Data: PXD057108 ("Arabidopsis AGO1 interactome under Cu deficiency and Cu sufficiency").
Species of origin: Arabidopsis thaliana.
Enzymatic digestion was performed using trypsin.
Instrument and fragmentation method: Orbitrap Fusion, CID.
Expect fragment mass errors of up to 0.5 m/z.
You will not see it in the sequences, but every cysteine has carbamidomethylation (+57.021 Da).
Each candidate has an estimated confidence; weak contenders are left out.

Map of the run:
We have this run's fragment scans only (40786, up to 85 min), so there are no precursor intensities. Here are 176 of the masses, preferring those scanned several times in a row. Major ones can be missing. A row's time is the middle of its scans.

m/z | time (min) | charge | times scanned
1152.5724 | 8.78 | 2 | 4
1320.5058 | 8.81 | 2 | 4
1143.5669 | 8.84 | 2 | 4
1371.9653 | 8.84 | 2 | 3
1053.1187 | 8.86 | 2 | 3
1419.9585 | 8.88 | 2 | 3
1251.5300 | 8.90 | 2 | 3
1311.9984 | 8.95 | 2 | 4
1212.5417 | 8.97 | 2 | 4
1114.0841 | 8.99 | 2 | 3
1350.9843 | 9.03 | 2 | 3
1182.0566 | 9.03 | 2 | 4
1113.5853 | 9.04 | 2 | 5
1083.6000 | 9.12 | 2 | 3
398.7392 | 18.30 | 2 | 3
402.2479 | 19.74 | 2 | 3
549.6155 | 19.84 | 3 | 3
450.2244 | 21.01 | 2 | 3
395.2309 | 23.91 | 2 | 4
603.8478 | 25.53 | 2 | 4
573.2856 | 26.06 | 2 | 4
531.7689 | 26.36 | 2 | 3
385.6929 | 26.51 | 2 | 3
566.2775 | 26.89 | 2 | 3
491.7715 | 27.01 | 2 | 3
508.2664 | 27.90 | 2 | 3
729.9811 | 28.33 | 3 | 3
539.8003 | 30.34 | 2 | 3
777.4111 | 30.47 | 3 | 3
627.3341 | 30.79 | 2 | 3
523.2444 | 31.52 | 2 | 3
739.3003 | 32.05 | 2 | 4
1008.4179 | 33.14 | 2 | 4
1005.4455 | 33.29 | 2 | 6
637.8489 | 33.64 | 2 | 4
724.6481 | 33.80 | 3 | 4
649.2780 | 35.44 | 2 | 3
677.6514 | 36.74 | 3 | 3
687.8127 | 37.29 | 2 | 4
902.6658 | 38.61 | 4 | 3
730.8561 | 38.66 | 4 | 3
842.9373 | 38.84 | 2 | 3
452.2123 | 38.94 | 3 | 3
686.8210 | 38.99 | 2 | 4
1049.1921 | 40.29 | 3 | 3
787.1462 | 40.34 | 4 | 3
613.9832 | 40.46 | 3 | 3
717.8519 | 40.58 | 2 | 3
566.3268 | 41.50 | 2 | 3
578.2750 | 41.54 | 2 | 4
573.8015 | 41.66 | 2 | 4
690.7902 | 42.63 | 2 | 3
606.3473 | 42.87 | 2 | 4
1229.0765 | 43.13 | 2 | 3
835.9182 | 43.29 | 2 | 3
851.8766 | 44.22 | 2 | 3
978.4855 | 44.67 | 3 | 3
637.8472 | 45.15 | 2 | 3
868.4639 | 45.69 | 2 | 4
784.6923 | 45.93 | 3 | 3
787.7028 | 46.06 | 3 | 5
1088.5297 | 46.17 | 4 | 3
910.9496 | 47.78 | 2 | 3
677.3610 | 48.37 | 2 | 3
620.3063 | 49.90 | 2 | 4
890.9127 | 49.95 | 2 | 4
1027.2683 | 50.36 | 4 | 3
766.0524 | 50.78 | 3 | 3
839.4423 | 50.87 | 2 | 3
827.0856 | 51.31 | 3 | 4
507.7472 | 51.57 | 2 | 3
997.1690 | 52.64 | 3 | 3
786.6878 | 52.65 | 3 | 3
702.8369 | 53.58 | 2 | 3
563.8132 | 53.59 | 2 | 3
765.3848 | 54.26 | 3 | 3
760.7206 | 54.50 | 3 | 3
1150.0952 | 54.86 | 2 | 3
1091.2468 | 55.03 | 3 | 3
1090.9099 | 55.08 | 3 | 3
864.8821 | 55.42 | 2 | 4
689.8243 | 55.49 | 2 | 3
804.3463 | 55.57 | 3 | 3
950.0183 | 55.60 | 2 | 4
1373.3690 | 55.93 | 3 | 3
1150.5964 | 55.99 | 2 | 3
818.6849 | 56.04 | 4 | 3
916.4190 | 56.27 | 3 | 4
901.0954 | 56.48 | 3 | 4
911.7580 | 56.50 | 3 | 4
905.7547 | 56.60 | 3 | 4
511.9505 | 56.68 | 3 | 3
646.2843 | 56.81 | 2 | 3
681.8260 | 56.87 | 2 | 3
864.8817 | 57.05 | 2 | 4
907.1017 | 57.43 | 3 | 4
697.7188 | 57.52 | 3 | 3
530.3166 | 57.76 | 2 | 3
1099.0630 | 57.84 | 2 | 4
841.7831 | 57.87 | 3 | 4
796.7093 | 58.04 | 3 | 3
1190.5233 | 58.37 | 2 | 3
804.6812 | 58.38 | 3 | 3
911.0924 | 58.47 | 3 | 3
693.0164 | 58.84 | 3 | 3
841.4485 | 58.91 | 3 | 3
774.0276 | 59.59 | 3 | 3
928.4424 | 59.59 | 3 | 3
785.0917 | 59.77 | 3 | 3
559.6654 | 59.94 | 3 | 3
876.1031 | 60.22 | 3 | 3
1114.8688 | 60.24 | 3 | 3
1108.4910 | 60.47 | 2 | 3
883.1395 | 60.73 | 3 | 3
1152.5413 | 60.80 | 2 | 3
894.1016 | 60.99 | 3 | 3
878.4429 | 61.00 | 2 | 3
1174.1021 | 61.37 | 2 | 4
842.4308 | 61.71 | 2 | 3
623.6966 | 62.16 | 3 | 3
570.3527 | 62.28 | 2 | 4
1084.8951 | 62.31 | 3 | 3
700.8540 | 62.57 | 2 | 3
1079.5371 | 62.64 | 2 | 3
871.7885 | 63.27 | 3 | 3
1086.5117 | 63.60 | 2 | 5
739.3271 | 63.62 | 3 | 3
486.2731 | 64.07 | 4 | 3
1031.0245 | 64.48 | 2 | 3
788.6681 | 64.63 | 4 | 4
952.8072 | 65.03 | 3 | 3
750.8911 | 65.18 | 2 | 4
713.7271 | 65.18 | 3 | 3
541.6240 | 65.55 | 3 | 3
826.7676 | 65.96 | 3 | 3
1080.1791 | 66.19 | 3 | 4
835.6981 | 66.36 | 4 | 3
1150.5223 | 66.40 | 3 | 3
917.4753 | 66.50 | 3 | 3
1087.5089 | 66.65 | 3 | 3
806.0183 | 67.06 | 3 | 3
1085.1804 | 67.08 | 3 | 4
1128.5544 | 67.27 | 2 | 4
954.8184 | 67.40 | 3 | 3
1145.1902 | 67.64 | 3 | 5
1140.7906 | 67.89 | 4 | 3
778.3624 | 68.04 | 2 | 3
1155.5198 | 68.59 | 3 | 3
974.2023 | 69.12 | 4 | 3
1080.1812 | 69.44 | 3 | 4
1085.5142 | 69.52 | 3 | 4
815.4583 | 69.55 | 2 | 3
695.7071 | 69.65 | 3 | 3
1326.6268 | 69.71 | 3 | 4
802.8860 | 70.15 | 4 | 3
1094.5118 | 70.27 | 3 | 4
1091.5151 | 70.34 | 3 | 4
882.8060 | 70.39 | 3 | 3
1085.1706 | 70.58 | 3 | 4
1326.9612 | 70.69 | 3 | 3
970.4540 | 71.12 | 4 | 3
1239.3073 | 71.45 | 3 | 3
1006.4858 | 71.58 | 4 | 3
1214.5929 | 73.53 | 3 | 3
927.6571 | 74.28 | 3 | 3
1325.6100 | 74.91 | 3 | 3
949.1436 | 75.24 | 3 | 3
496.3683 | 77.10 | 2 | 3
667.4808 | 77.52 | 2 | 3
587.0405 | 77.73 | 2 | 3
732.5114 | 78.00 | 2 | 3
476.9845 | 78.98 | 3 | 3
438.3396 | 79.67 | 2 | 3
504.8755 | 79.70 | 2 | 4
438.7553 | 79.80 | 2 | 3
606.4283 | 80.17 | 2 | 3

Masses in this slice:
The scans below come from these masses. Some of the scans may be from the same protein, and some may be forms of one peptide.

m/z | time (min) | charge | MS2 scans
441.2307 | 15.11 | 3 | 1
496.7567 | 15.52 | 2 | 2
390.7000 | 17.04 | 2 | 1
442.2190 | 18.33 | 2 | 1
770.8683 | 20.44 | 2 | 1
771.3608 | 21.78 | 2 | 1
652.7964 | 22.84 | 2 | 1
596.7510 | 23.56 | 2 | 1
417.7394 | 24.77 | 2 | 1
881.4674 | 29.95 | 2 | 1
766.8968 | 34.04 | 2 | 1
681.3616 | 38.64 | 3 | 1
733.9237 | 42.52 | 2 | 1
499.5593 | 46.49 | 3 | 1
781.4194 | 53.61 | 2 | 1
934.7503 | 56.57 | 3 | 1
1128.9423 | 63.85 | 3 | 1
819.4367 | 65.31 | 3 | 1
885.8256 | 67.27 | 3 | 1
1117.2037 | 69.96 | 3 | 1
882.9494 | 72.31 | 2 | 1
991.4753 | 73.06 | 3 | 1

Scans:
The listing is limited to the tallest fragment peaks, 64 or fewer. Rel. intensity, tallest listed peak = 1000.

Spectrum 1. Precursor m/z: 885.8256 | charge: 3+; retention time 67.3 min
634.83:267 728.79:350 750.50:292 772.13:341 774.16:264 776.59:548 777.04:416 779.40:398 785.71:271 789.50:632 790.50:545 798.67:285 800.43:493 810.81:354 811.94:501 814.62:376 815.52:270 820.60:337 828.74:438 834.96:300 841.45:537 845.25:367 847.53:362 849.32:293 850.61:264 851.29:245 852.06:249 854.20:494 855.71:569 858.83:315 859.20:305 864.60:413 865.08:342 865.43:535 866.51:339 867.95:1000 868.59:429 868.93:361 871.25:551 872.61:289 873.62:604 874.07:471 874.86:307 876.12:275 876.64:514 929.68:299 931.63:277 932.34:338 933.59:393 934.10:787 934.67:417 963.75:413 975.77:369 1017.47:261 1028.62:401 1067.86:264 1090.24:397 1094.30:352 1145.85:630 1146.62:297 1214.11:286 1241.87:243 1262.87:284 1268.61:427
Proposed peptide: no peptide assigned

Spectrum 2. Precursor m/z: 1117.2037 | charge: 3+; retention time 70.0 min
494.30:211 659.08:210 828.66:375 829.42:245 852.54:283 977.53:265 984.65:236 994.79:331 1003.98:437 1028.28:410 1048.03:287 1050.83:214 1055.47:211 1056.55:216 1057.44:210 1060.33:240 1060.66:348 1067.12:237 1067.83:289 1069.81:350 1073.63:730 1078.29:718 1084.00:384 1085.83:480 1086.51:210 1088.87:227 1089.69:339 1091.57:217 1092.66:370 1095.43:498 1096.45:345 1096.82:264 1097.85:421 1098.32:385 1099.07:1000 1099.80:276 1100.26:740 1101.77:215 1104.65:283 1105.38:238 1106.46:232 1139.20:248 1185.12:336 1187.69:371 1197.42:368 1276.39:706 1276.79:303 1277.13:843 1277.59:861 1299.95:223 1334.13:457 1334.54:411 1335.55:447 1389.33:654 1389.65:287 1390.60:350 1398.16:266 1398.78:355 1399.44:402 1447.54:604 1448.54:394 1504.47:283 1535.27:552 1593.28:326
Proposed peptide: LGTALVQDPQMSPFLDAFSN(deam)PETAEHFTER, 0.40; or LGTALVQDPQ(deam)MSPFLDAFSNPETAEHFTER, 0.15
These differ only in where the modification sits.
From: Ankyrin repeat domain-containing protein 2A (AKR2A, Q9SAR5), if the peptide is right
Peak assignments for the leading candidate:
1055.47: y18 2+
1098.32: y19 2+
1276.39: y22 2+
1334.13: y23 2+
1398.16: y24 2+
1447.54: y25 2+
1504.47: y26 2+
1060.66: y28 3+
1067.83: b20 2+

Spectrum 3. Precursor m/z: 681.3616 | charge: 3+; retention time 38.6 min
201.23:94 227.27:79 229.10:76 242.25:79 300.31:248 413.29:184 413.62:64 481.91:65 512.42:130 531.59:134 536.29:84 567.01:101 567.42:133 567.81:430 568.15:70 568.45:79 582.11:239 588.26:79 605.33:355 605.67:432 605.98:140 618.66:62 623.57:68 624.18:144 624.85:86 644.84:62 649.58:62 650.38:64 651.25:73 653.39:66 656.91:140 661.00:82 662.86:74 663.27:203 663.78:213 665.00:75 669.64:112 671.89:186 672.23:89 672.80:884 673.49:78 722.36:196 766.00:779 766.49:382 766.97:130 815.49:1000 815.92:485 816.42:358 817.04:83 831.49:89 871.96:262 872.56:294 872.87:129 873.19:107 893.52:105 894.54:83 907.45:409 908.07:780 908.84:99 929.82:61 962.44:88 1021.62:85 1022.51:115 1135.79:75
Proposed peptide: DIALVSSHSAVMDKSTVGPK, 0.99
From: Flocculation protein (DUF1296) (At3g07660, Q0WUY5)
Peak assignments:
588.26: y6
831.49: y8
962.44: y9
531.59: y10 2+
567.01: y11 2+
722.36: y14 2+
766.00: y15 2+
815.49: y16 2+
907.45: y18 2+
605.67: y18 3+
229.10: b2
413.29: b4
512.42: b5
663.78: b13 2+
227.27: y2-NH3
300.31: b3 or b6 2+

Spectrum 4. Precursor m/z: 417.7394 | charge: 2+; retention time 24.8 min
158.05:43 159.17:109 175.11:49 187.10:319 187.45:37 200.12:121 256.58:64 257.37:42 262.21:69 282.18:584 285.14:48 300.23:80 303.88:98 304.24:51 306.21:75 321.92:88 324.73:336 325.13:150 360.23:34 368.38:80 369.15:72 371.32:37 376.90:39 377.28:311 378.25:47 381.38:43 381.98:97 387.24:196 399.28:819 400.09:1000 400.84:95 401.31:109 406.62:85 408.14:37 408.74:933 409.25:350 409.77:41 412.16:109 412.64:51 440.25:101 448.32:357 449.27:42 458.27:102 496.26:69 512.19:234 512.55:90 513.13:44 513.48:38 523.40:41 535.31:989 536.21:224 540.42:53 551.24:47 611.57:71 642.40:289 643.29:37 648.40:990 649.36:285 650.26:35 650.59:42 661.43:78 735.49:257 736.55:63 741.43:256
Proposed peptide: VSISATTR, 0.99
From: Flocculation protein (DUF1296) (At3g07660, Q0WUY5)
Peak assignments:
175.11: y1
377.28: y3
448.32: y4
535.31: y5
648.40: y6
324.73: y6 2+
735.49: y7
187.10: b2
300.23: b3
387.24: b4
458.27: b5
360.23: y3-NH3
282.18: b3-H2O
440.25: b5-H2O
642.40: b7-H2O
159.17: a2
408.74: precursor-H2O 2+
378.25: y3 13C
449.27: y4 13C
536.21: y5 13C
643.29: b7-H2O 13C
649.36: y6 13C
736.55: y7 13C

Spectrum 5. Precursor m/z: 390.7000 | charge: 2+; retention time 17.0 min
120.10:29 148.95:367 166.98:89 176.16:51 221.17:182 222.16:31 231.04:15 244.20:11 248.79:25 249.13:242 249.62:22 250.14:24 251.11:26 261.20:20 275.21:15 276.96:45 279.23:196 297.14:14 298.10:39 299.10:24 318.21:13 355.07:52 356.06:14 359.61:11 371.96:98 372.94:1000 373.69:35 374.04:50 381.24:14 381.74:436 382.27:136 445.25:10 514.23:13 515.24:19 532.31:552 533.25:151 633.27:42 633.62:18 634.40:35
Proposed peptide: FTSSNPK, 0.99
From: Flocculation protein (DUF1296) (At3g07660, Q0WUY5)
Peak assignments:
532.31: y5
633.27: y6
249.13: b2
221.17: a2
381.74: precursor-H2O 2+
533.25: y5 13C

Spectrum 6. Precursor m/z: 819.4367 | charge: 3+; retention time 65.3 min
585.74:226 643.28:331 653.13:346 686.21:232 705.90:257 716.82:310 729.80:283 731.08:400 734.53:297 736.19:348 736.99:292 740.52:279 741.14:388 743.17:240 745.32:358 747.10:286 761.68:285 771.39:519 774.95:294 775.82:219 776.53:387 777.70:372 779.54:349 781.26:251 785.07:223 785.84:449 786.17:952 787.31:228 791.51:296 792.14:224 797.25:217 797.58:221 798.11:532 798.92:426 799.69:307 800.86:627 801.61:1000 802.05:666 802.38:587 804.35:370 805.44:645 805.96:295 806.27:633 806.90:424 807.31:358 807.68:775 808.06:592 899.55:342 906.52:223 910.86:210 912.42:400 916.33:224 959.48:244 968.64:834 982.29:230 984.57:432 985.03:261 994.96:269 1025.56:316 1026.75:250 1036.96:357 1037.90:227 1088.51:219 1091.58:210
Proposed peptide: EQQPQKNIFNGFGPEVIAQALK, 0.60
From: 12S seed storage protein CRA1 (CRA1, P15455), if the peptide is right
Peak assignments:
968.64: y9
1025.56: y10
716.82: b12 2+
643.28: y6 or b11 2+
1026.75: y10 13C

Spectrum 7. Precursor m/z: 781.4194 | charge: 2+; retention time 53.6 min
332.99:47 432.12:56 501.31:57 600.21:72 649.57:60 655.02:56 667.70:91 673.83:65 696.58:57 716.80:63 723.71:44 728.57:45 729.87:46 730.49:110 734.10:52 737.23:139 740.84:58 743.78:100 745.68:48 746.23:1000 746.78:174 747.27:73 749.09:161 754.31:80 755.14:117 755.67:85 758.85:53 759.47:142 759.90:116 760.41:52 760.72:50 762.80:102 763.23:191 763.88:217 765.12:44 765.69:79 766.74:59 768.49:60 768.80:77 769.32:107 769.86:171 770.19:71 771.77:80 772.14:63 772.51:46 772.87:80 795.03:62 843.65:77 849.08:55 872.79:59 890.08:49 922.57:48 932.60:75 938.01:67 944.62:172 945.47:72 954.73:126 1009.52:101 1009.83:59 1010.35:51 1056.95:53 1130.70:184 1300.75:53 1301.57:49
Proposed peptide: TCAVSVTLNNIIEK, 0.90
From: Zinc finger (C3HC4-type RING finger) family protein (IAP1, F4ICB5)
Peak assignments:
730.49: y6
843.65: y7
944.62: y8
1130.70: y10
1300.75: y12
332.99: b3
432.12: b4
501.31: b5-H2O
600.21: b6-H2O
772.51: precursor-H2O 2+
945.47: y8 13C
1301.57: y12 13C

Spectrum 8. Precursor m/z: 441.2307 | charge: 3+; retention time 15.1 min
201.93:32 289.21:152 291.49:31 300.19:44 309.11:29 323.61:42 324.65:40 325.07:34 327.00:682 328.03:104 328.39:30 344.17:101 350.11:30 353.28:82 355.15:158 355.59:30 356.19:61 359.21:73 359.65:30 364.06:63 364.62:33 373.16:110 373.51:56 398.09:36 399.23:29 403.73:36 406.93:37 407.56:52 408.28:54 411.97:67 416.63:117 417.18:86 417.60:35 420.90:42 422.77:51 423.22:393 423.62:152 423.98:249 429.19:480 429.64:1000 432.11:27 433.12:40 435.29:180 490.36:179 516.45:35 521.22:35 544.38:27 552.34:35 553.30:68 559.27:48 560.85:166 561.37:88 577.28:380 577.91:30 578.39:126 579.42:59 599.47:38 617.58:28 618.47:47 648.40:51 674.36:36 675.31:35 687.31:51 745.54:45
Proposed peptide: SNKVSTGASSNAAK, 0.99
From: Biotin carboxyl carrier protein of acetyl-CoA carboxylase 1, chloroplastic (BCCP1, Q42533)
Peak assignments:
289.21: y3
490.36: y5
577.28: y6
648.40: y7
353.28: y8 2+
560.85: y12 2+
429.19: b4
674.36: b7
745.54: b8
373.16: b8 2+
416.63: b9 2+
344.17: y8-H2O 2+
435.29: precursor-H2O 3+

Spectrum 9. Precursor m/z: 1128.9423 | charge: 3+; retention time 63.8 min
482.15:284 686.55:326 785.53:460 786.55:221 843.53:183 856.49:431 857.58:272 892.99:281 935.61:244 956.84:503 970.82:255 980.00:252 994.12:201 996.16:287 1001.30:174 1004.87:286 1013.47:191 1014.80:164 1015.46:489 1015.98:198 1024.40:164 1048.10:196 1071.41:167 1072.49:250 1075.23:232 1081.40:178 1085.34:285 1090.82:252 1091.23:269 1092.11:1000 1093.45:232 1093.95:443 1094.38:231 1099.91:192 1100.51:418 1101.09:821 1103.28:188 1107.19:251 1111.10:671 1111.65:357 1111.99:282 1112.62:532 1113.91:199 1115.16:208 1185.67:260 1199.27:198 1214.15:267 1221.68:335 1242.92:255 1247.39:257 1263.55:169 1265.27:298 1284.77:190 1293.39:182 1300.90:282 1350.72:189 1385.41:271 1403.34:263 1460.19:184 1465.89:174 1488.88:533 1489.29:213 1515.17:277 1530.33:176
Proposed peptide: LKPPFPAN(deam)AGLYGCPTTVTNVETVAVSPTILR, 0.45; or LKPPFPANAGLYGCPTTVTN(deam)VETVAVSPTILR, 0.15; or LKPPFPANAGLYGCPTTVTNVETVAVSPTILR via the M+1 peak, 0.05
From: NADH dehydrogenase [ubiquinone] flavoprotein 1, mitochondrial (At5g08530, Q9FNN5), if the peptide is right
Peak assignments for the leading candidate:
686.55: y6
785.53: y7
856.49: y8
1185.67: y11
1284.77: y12
843.53: b16 2+
994.12: b19 2+
1100.51: b21 2+
1265.27: b24 2+
1300.90: b25 2+
786.55: y7 13C
857.58: y8 13C

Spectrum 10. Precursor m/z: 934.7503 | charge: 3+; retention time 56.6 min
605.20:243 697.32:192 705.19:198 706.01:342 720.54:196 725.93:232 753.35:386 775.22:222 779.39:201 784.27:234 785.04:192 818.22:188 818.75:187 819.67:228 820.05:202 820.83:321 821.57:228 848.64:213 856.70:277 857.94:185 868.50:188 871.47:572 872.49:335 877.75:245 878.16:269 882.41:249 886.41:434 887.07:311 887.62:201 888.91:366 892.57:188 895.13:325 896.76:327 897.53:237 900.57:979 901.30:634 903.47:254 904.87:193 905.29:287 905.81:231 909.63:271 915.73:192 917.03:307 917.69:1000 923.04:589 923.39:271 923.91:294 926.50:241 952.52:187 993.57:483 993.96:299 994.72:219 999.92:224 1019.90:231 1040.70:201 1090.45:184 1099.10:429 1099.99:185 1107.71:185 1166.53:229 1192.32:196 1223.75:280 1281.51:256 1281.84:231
Proposed peptide: CGTFKDETGAGGGGGGIGGPAMFDADIMR, 0.90
From: At3g15680 (At3g15680, Q9LW11)
Peak assignments:
605.20: y5
1166.53: y10
1223.75: y11
725.93: y14 2+
868.50: y19 2+

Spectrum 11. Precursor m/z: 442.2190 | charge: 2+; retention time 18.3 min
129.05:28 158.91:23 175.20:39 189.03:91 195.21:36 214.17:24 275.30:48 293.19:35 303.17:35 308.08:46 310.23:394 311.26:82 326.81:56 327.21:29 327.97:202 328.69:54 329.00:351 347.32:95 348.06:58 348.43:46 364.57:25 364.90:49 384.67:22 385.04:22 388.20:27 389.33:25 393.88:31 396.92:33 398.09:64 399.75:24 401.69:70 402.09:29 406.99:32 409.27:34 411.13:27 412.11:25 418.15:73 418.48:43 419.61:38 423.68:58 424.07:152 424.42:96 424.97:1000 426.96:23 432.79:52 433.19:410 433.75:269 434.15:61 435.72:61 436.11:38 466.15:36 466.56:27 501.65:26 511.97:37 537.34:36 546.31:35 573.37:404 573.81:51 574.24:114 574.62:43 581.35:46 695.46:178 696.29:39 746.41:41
Proposed peptide: TSNYATAR, 0.55
From: Pre-mRNA cleavage complex 2 Pcf11-like protein (At2g36480, F4IMY0), if the peptide is right
Peak assignments:
175.20: y1
347.32: y3
581.35: y5
695.46: y6
189.03: b2
303.17: b3
466.15: b4
537.34: b5
433.19: precursor-H2O 2+
696.29: y6 13C

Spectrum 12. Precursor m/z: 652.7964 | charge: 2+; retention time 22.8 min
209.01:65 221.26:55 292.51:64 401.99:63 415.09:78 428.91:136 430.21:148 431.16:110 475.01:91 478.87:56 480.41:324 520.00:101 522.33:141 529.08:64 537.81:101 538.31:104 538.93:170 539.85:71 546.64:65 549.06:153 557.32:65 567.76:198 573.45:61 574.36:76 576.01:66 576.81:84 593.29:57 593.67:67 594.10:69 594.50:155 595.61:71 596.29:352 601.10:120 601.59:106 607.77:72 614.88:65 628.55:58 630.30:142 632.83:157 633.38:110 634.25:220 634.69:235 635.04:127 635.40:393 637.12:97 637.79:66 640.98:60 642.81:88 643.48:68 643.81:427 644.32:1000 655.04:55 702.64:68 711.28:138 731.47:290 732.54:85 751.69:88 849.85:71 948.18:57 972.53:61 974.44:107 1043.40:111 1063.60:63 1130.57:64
Proposed peptide: IGCNEHNFASR, 0.99
From: At3g15680 (At3g15680, Q9LW11)
Peak assignments:
480.41: y4
594.50: y5
731.47: y6
974.44: y8
567.76: y9 2+
596.29: y10 2+
574.36: b5
711.28: b6
972.53: b8
1043.40: b9
522.33: b9 2+
1130.57: b10
557.32: b5-NH3
643.81: precursor-H2O 2+
595.61: y5 13C
732.54: y6 13C

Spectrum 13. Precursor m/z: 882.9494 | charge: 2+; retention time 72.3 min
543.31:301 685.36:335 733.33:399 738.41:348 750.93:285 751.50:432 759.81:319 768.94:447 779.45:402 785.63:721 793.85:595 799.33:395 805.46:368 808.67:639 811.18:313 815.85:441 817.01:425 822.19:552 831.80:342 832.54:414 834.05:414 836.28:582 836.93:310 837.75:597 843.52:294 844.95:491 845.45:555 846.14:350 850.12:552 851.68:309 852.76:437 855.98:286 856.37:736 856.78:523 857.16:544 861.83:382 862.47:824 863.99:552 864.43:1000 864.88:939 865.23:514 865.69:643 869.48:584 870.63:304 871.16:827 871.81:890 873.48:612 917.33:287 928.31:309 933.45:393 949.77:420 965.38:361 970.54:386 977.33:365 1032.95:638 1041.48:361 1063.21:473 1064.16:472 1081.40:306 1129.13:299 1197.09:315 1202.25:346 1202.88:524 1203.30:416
Proposed peptide: no reliable match

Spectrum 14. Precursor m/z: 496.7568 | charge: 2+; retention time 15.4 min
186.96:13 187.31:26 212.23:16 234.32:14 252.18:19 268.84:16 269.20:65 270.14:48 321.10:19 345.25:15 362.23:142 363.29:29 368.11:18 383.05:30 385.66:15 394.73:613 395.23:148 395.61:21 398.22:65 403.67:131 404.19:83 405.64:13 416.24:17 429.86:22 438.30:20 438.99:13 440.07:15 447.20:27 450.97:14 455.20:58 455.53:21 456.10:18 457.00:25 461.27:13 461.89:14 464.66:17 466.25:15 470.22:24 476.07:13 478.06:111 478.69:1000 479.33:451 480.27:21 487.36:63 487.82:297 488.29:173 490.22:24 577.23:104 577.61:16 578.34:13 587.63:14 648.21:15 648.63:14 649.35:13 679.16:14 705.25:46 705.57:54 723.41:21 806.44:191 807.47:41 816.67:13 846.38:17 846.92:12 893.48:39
Proposed peptide: VSTGASSNAAK, 0.99
From: Biotin carboxyl carrier protein of acetyl-CoA carboxylase 1, chloroplastic (BCCP1, Q42533)
Peak assignments:
490.22: y5
577.23: y6
705.57: y8
806.44: y9
403.67: y9 2+
893.48: y10
447.20: y10 2+
187.31: b2
394.73: y9-H2O 2+
398.22: b5-H2O
487.82: precursor-H2O 2+
807.47: y9 13C

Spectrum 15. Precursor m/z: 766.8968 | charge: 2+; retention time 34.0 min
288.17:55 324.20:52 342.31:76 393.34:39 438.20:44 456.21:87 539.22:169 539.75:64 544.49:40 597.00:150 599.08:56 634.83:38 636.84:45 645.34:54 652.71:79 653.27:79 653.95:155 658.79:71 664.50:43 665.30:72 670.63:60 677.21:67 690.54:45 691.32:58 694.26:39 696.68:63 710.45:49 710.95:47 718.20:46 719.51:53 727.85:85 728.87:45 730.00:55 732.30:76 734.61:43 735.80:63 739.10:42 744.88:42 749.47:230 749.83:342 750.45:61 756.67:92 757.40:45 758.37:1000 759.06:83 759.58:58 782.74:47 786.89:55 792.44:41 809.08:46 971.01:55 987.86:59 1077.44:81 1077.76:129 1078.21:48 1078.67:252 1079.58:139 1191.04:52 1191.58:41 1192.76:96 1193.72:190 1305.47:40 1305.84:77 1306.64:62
Proposed peptide: QVIDPSTSTSQEIK, 0.90
From: Flocculation protein (DUF1296) (At3g07660, Q0WUY5)
Peak assignments:
792.44: y7
1077.76: y10
1192.76: y11
597.00: y11 2+
1305.84: y12
456.21: b4
324.20: b3-NH3
758.37: precursor-H2O 2+
1306.64: y12 13C

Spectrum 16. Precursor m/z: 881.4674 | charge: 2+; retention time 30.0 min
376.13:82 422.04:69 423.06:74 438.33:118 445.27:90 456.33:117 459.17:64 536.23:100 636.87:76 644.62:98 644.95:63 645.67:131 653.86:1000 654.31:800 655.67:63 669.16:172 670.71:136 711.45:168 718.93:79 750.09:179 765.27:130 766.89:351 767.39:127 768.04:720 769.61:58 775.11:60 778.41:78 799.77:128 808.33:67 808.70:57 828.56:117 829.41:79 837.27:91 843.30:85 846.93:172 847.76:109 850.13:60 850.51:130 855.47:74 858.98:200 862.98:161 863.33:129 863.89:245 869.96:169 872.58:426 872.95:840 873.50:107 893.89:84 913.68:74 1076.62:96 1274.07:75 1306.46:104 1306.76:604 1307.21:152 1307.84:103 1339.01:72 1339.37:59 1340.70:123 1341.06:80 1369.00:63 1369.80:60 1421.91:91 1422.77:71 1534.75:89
Compared with scan 15, this peptide measures about 229.14 Da heavier. Recurring here: scan 15's b4. Shifted by that mass, divided by the ion's charge: that scan's y10 to 1306.76 (y12 here), y11 to 1421.91 (y13 here), y11 2+ to 711.45 (y13 2+ here), y12 to 1534.75 (y14 here).
Proposed peptide: QVIDPSTSTSQEIKTK, 0.90
From: Flocculation protein (DUF1296) (At3g07660, Q0WUY5)
Peak assignments:
376.13: y3
1306.76: y12
653.86: y12 2+
1421.91: y13
711.45: y13 2+
1534.75: y14
768.04: y14 2+
456.33: b4
828.56: b8
644.95: y12-H2O 2+
438.33: b4-H2O
536.23: b5-NH3
872.95: precursor-H2O 2+
829.41: b8 13C
1422.77: y13 13C

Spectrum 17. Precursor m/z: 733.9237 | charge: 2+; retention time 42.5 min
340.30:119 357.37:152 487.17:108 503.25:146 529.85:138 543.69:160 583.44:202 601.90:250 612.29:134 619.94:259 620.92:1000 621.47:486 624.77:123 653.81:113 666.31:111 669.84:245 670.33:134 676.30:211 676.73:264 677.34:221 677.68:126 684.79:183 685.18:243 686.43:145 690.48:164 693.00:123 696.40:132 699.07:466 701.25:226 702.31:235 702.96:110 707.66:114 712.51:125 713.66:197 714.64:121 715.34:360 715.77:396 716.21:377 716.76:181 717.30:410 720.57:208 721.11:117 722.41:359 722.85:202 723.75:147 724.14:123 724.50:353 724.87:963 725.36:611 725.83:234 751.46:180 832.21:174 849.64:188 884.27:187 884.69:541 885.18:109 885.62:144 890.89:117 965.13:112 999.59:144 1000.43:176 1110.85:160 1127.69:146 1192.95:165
Proposed peptide: LLLQDPFHEVKK, 0.99
From: Flocculation protein (DUF1296) (At3g07660, Q0WUY5)
Peak assignments:
503.25: y4
884.69: y7
999.59: y8
1127.69: y9
620.92: y10 2+
677.34: y11 2+
340.30: b3
583.44: b5
724.87: precursor-H2O 2+

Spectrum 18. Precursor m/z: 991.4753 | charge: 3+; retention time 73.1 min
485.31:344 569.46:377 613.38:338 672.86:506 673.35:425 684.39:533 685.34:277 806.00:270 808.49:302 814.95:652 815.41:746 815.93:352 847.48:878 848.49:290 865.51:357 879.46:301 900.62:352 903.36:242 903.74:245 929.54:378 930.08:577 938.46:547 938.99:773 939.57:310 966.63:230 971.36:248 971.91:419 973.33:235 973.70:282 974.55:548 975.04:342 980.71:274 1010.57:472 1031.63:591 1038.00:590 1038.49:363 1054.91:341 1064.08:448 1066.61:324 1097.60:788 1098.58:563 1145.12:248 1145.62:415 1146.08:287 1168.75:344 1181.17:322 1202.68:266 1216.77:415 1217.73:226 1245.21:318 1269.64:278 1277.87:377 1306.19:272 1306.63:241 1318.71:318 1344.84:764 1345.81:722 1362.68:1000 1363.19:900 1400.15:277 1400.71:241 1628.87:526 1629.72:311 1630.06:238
Proposed peptide: DALRLPSFMGQQPFDTASYYAQFYR, 0.99
From: Flocculation protein (DUF1296) (At3g07660, Q0WUY5)
Peak assignments:
485.31: y3
613.38: y4
684.39: y5
847.48: y6
1010.57: y7
1097.60: y8
1168.75: y9
1269.64: y10
1628.87: y13
814.95: y13 2+
971.91: y16 2+
1202.68: y20 2+
569.46: b5
900.62: b8
1031.63: b9
1216.77: b11
1344.84: b12
672.86: b12 2+
903.36: b16 2+
938.46: b17 2+
806.00: y13-H2O 2+
973.33: b18-H2O 2+
929.54: y23 3+ or b17-H2O 2+
1145.12: b20 2+ or y19-H2O 2+
685.34: y5 13C
848.49: y6 13C
1098.58: y8 13C
1217.73: b11 13C
1345.81: b12 13C
1629.72: y13 13C

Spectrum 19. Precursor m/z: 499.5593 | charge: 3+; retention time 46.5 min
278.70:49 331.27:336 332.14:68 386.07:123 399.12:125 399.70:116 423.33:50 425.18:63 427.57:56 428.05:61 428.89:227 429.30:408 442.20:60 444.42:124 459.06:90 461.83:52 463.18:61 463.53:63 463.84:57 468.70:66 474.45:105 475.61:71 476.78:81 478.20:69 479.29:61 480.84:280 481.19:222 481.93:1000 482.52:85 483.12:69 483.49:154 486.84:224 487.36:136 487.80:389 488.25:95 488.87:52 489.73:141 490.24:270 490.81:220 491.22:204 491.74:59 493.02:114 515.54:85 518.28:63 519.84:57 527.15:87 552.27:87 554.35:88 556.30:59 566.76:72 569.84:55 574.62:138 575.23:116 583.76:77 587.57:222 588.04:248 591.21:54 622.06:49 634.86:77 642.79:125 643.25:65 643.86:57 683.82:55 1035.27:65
Proposed peptide: no confident match

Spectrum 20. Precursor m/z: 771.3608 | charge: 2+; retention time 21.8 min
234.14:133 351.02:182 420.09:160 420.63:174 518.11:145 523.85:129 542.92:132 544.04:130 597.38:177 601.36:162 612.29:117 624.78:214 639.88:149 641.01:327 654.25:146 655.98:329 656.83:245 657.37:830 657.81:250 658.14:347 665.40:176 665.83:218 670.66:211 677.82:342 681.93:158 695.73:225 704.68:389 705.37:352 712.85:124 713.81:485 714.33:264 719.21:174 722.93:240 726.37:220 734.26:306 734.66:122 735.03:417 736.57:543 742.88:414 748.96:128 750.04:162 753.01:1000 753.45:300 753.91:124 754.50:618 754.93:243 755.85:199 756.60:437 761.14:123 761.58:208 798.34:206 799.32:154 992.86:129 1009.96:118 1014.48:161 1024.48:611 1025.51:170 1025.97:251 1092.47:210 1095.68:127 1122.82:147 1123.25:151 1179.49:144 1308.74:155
Proposed peptide: SEQ(deam)TAPEQHIGESK, 0.50
From: Flocculation protein (DUF1296) (At3g07660, Q0WUY5), if the peptide is right
Peak assignments:
234.14: y2
420.09: y4
798.34: y7
1024.48: y9
1095.68: y10
518.11: b5
1179.49: b11
597.38: b6-H2O
726.37: b7-H2O
1308.74: b12 or y12-NH3
1025.51: y9 13C

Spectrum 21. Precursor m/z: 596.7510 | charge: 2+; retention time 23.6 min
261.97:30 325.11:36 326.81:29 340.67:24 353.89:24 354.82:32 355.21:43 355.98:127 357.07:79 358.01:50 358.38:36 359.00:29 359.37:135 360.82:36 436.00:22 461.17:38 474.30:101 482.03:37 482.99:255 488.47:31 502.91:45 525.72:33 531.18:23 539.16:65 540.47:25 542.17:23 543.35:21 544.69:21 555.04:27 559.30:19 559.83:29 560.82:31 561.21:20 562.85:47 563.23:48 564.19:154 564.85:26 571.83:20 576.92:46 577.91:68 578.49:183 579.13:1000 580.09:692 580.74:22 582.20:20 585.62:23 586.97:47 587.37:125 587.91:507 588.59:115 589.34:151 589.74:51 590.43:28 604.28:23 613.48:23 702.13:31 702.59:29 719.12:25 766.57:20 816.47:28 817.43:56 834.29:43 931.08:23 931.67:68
Proposed peptide: CTDNLDDPSR, 0.99
From: 12S seed storage protein CRA1 (CRA1, P15455)
Peak assignments:
359.37: y3
589.34: y5
604.28: b5
834.29: b7
587.37: b5-NH3
817.43: b7-NH3
474.30: y4 or b4-NH3
587.91: precursor-H2O 2+

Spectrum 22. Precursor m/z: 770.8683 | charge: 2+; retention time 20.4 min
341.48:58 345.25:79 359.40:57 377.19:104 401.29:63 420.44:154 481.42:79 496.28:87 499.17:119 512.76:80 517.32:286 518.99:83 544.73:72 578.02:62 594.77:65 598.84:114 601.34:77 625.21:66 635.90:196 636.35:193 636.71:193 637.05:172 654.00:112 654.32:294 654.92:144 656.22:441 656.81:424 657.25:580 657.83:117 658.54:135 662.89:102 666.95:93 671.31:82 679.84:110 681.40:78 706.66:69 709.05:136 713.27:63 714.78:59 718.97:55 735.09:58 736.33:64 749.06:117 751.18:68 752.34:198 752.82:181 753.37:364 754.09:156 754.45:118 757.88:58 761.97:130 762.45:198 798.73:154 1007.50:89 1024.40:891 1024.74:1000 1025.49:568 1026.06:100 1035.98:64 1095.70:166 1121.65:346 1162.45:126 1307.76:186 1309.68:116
Proposed peptide: SEQTAPEQHIGESK, 0.99
From: Flocculation protein (DUF1296) (At3g07660, Q0WUY5)
Peak assignments:
420.44: y4
798.73: y7
1024.74: y9
1095.70: y10
662.89: y12 2+
517.32: b5
1121.65: b10
1307.76: b12
499.17: b5-H2O
761.97: precursor-H2O 2+

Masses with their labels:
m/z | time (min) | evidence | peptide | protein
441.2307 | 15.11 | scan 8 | SNKVSTGASSNAAK | BCCP1
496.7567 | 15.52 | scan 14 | VSTGASSNAAK | BCCP1
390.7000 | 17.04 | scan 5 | FTSSNPK | Flocculation protein (DUF1296) (Q0WUY5)
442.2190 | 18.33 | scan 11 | TSNYATAR (uncertain) | Pre-mRNA cleavage complex 2 Pcf11-like protein (F4IMY0), if the peptide is right
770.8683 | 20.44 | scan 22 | SEQTAPEQHIGESK | Flocculation protein (DUF1296) (Q0WUY5)
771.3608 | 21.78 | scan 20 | SEQ(deam)TAPEQHIGESK (uncertain) | Flocculation protein (DUF1296) (Q0WUY5), if the peptide is right
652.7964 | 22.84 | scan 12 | IGCNEHNFASR | At3g15680 (Q9LW11)
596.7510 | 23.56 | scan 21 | CTDNLDDPSR | CRA1
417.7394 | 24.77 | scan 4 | VSISATTR | Flocculation protein (DUF1296) (Q0WUY5)
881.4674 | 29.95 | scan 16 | QVIDPSTSTSQEIKTK | Flocculation protein (DUF1296) (Q0WUY5)
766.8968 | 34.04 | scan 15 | QVIDPSTSTSQEIK | Flocculation protein (DUF1296) (Q0WUY5)
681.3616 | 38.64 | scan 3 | DIALVSSHSAVMDKSTVGPK | Flocculation protein (DUF1296) (Q0WUY5)
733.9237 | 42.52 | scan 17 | LLLQDPFHEVKK | Flocculation protein (DUF1296) (Q0WUY5)
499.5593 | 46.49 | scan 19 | unknown | -
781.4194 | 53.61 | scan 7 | TCAVSVTLNNIIEK | IAP1
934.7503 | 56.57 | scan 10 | CGTFKDETGAGGGGGGIGGPAMFDADIMR | At3g15680 (Q9LW11)
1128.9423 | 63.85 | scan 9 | LKPPFPAN(deam)AGLYGCPTTVTNVETVAVSPTILR (only a guess) | At5g08530, if the peptide is right
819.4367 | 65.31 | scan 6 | EQQPQKNIFNGFGPEVIAQALK (uncertain) | CRA1, if the peptide is right
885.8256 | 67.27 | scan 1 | unknown | -
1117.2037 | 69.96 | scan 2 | LGTALVQDPQMSPFLDAFSN(deam)PETAEHFTER (only a guess) | AKR2A, if the peptide is right
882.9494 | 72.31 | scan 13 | unknown | -
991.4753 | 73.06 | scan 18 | DALRLPSFMGQQPFDTASYYAQFYR | Flocculation protein (DUF1296) (Q0WUY5)

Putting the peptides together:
- Scans 3, 4, 5, 15, 16, 17, 18 and 22: 8 peptides of Flocculation protein (DUF1296) (At3g07660, Q0WUY5). These scans cover residues 8-15, 52-63, 122-157, 231-251 and 520-544 of its 841 residues. Scan 20 may belong here too.
- Scans 8 and 14: 2 peptides of Biotin carboxyl carrier protein of acetyl-CoA carboxylase 1, chloroplastic (BCCP1, Q42533). These scans cover residues 64-77 of its 280 residues.
- Scans 10 and 12: 2 peptides of At3g15680 (At3g15680, Q9LW11). These scans cover residues 86-114 and 136-146 of its 164 residues.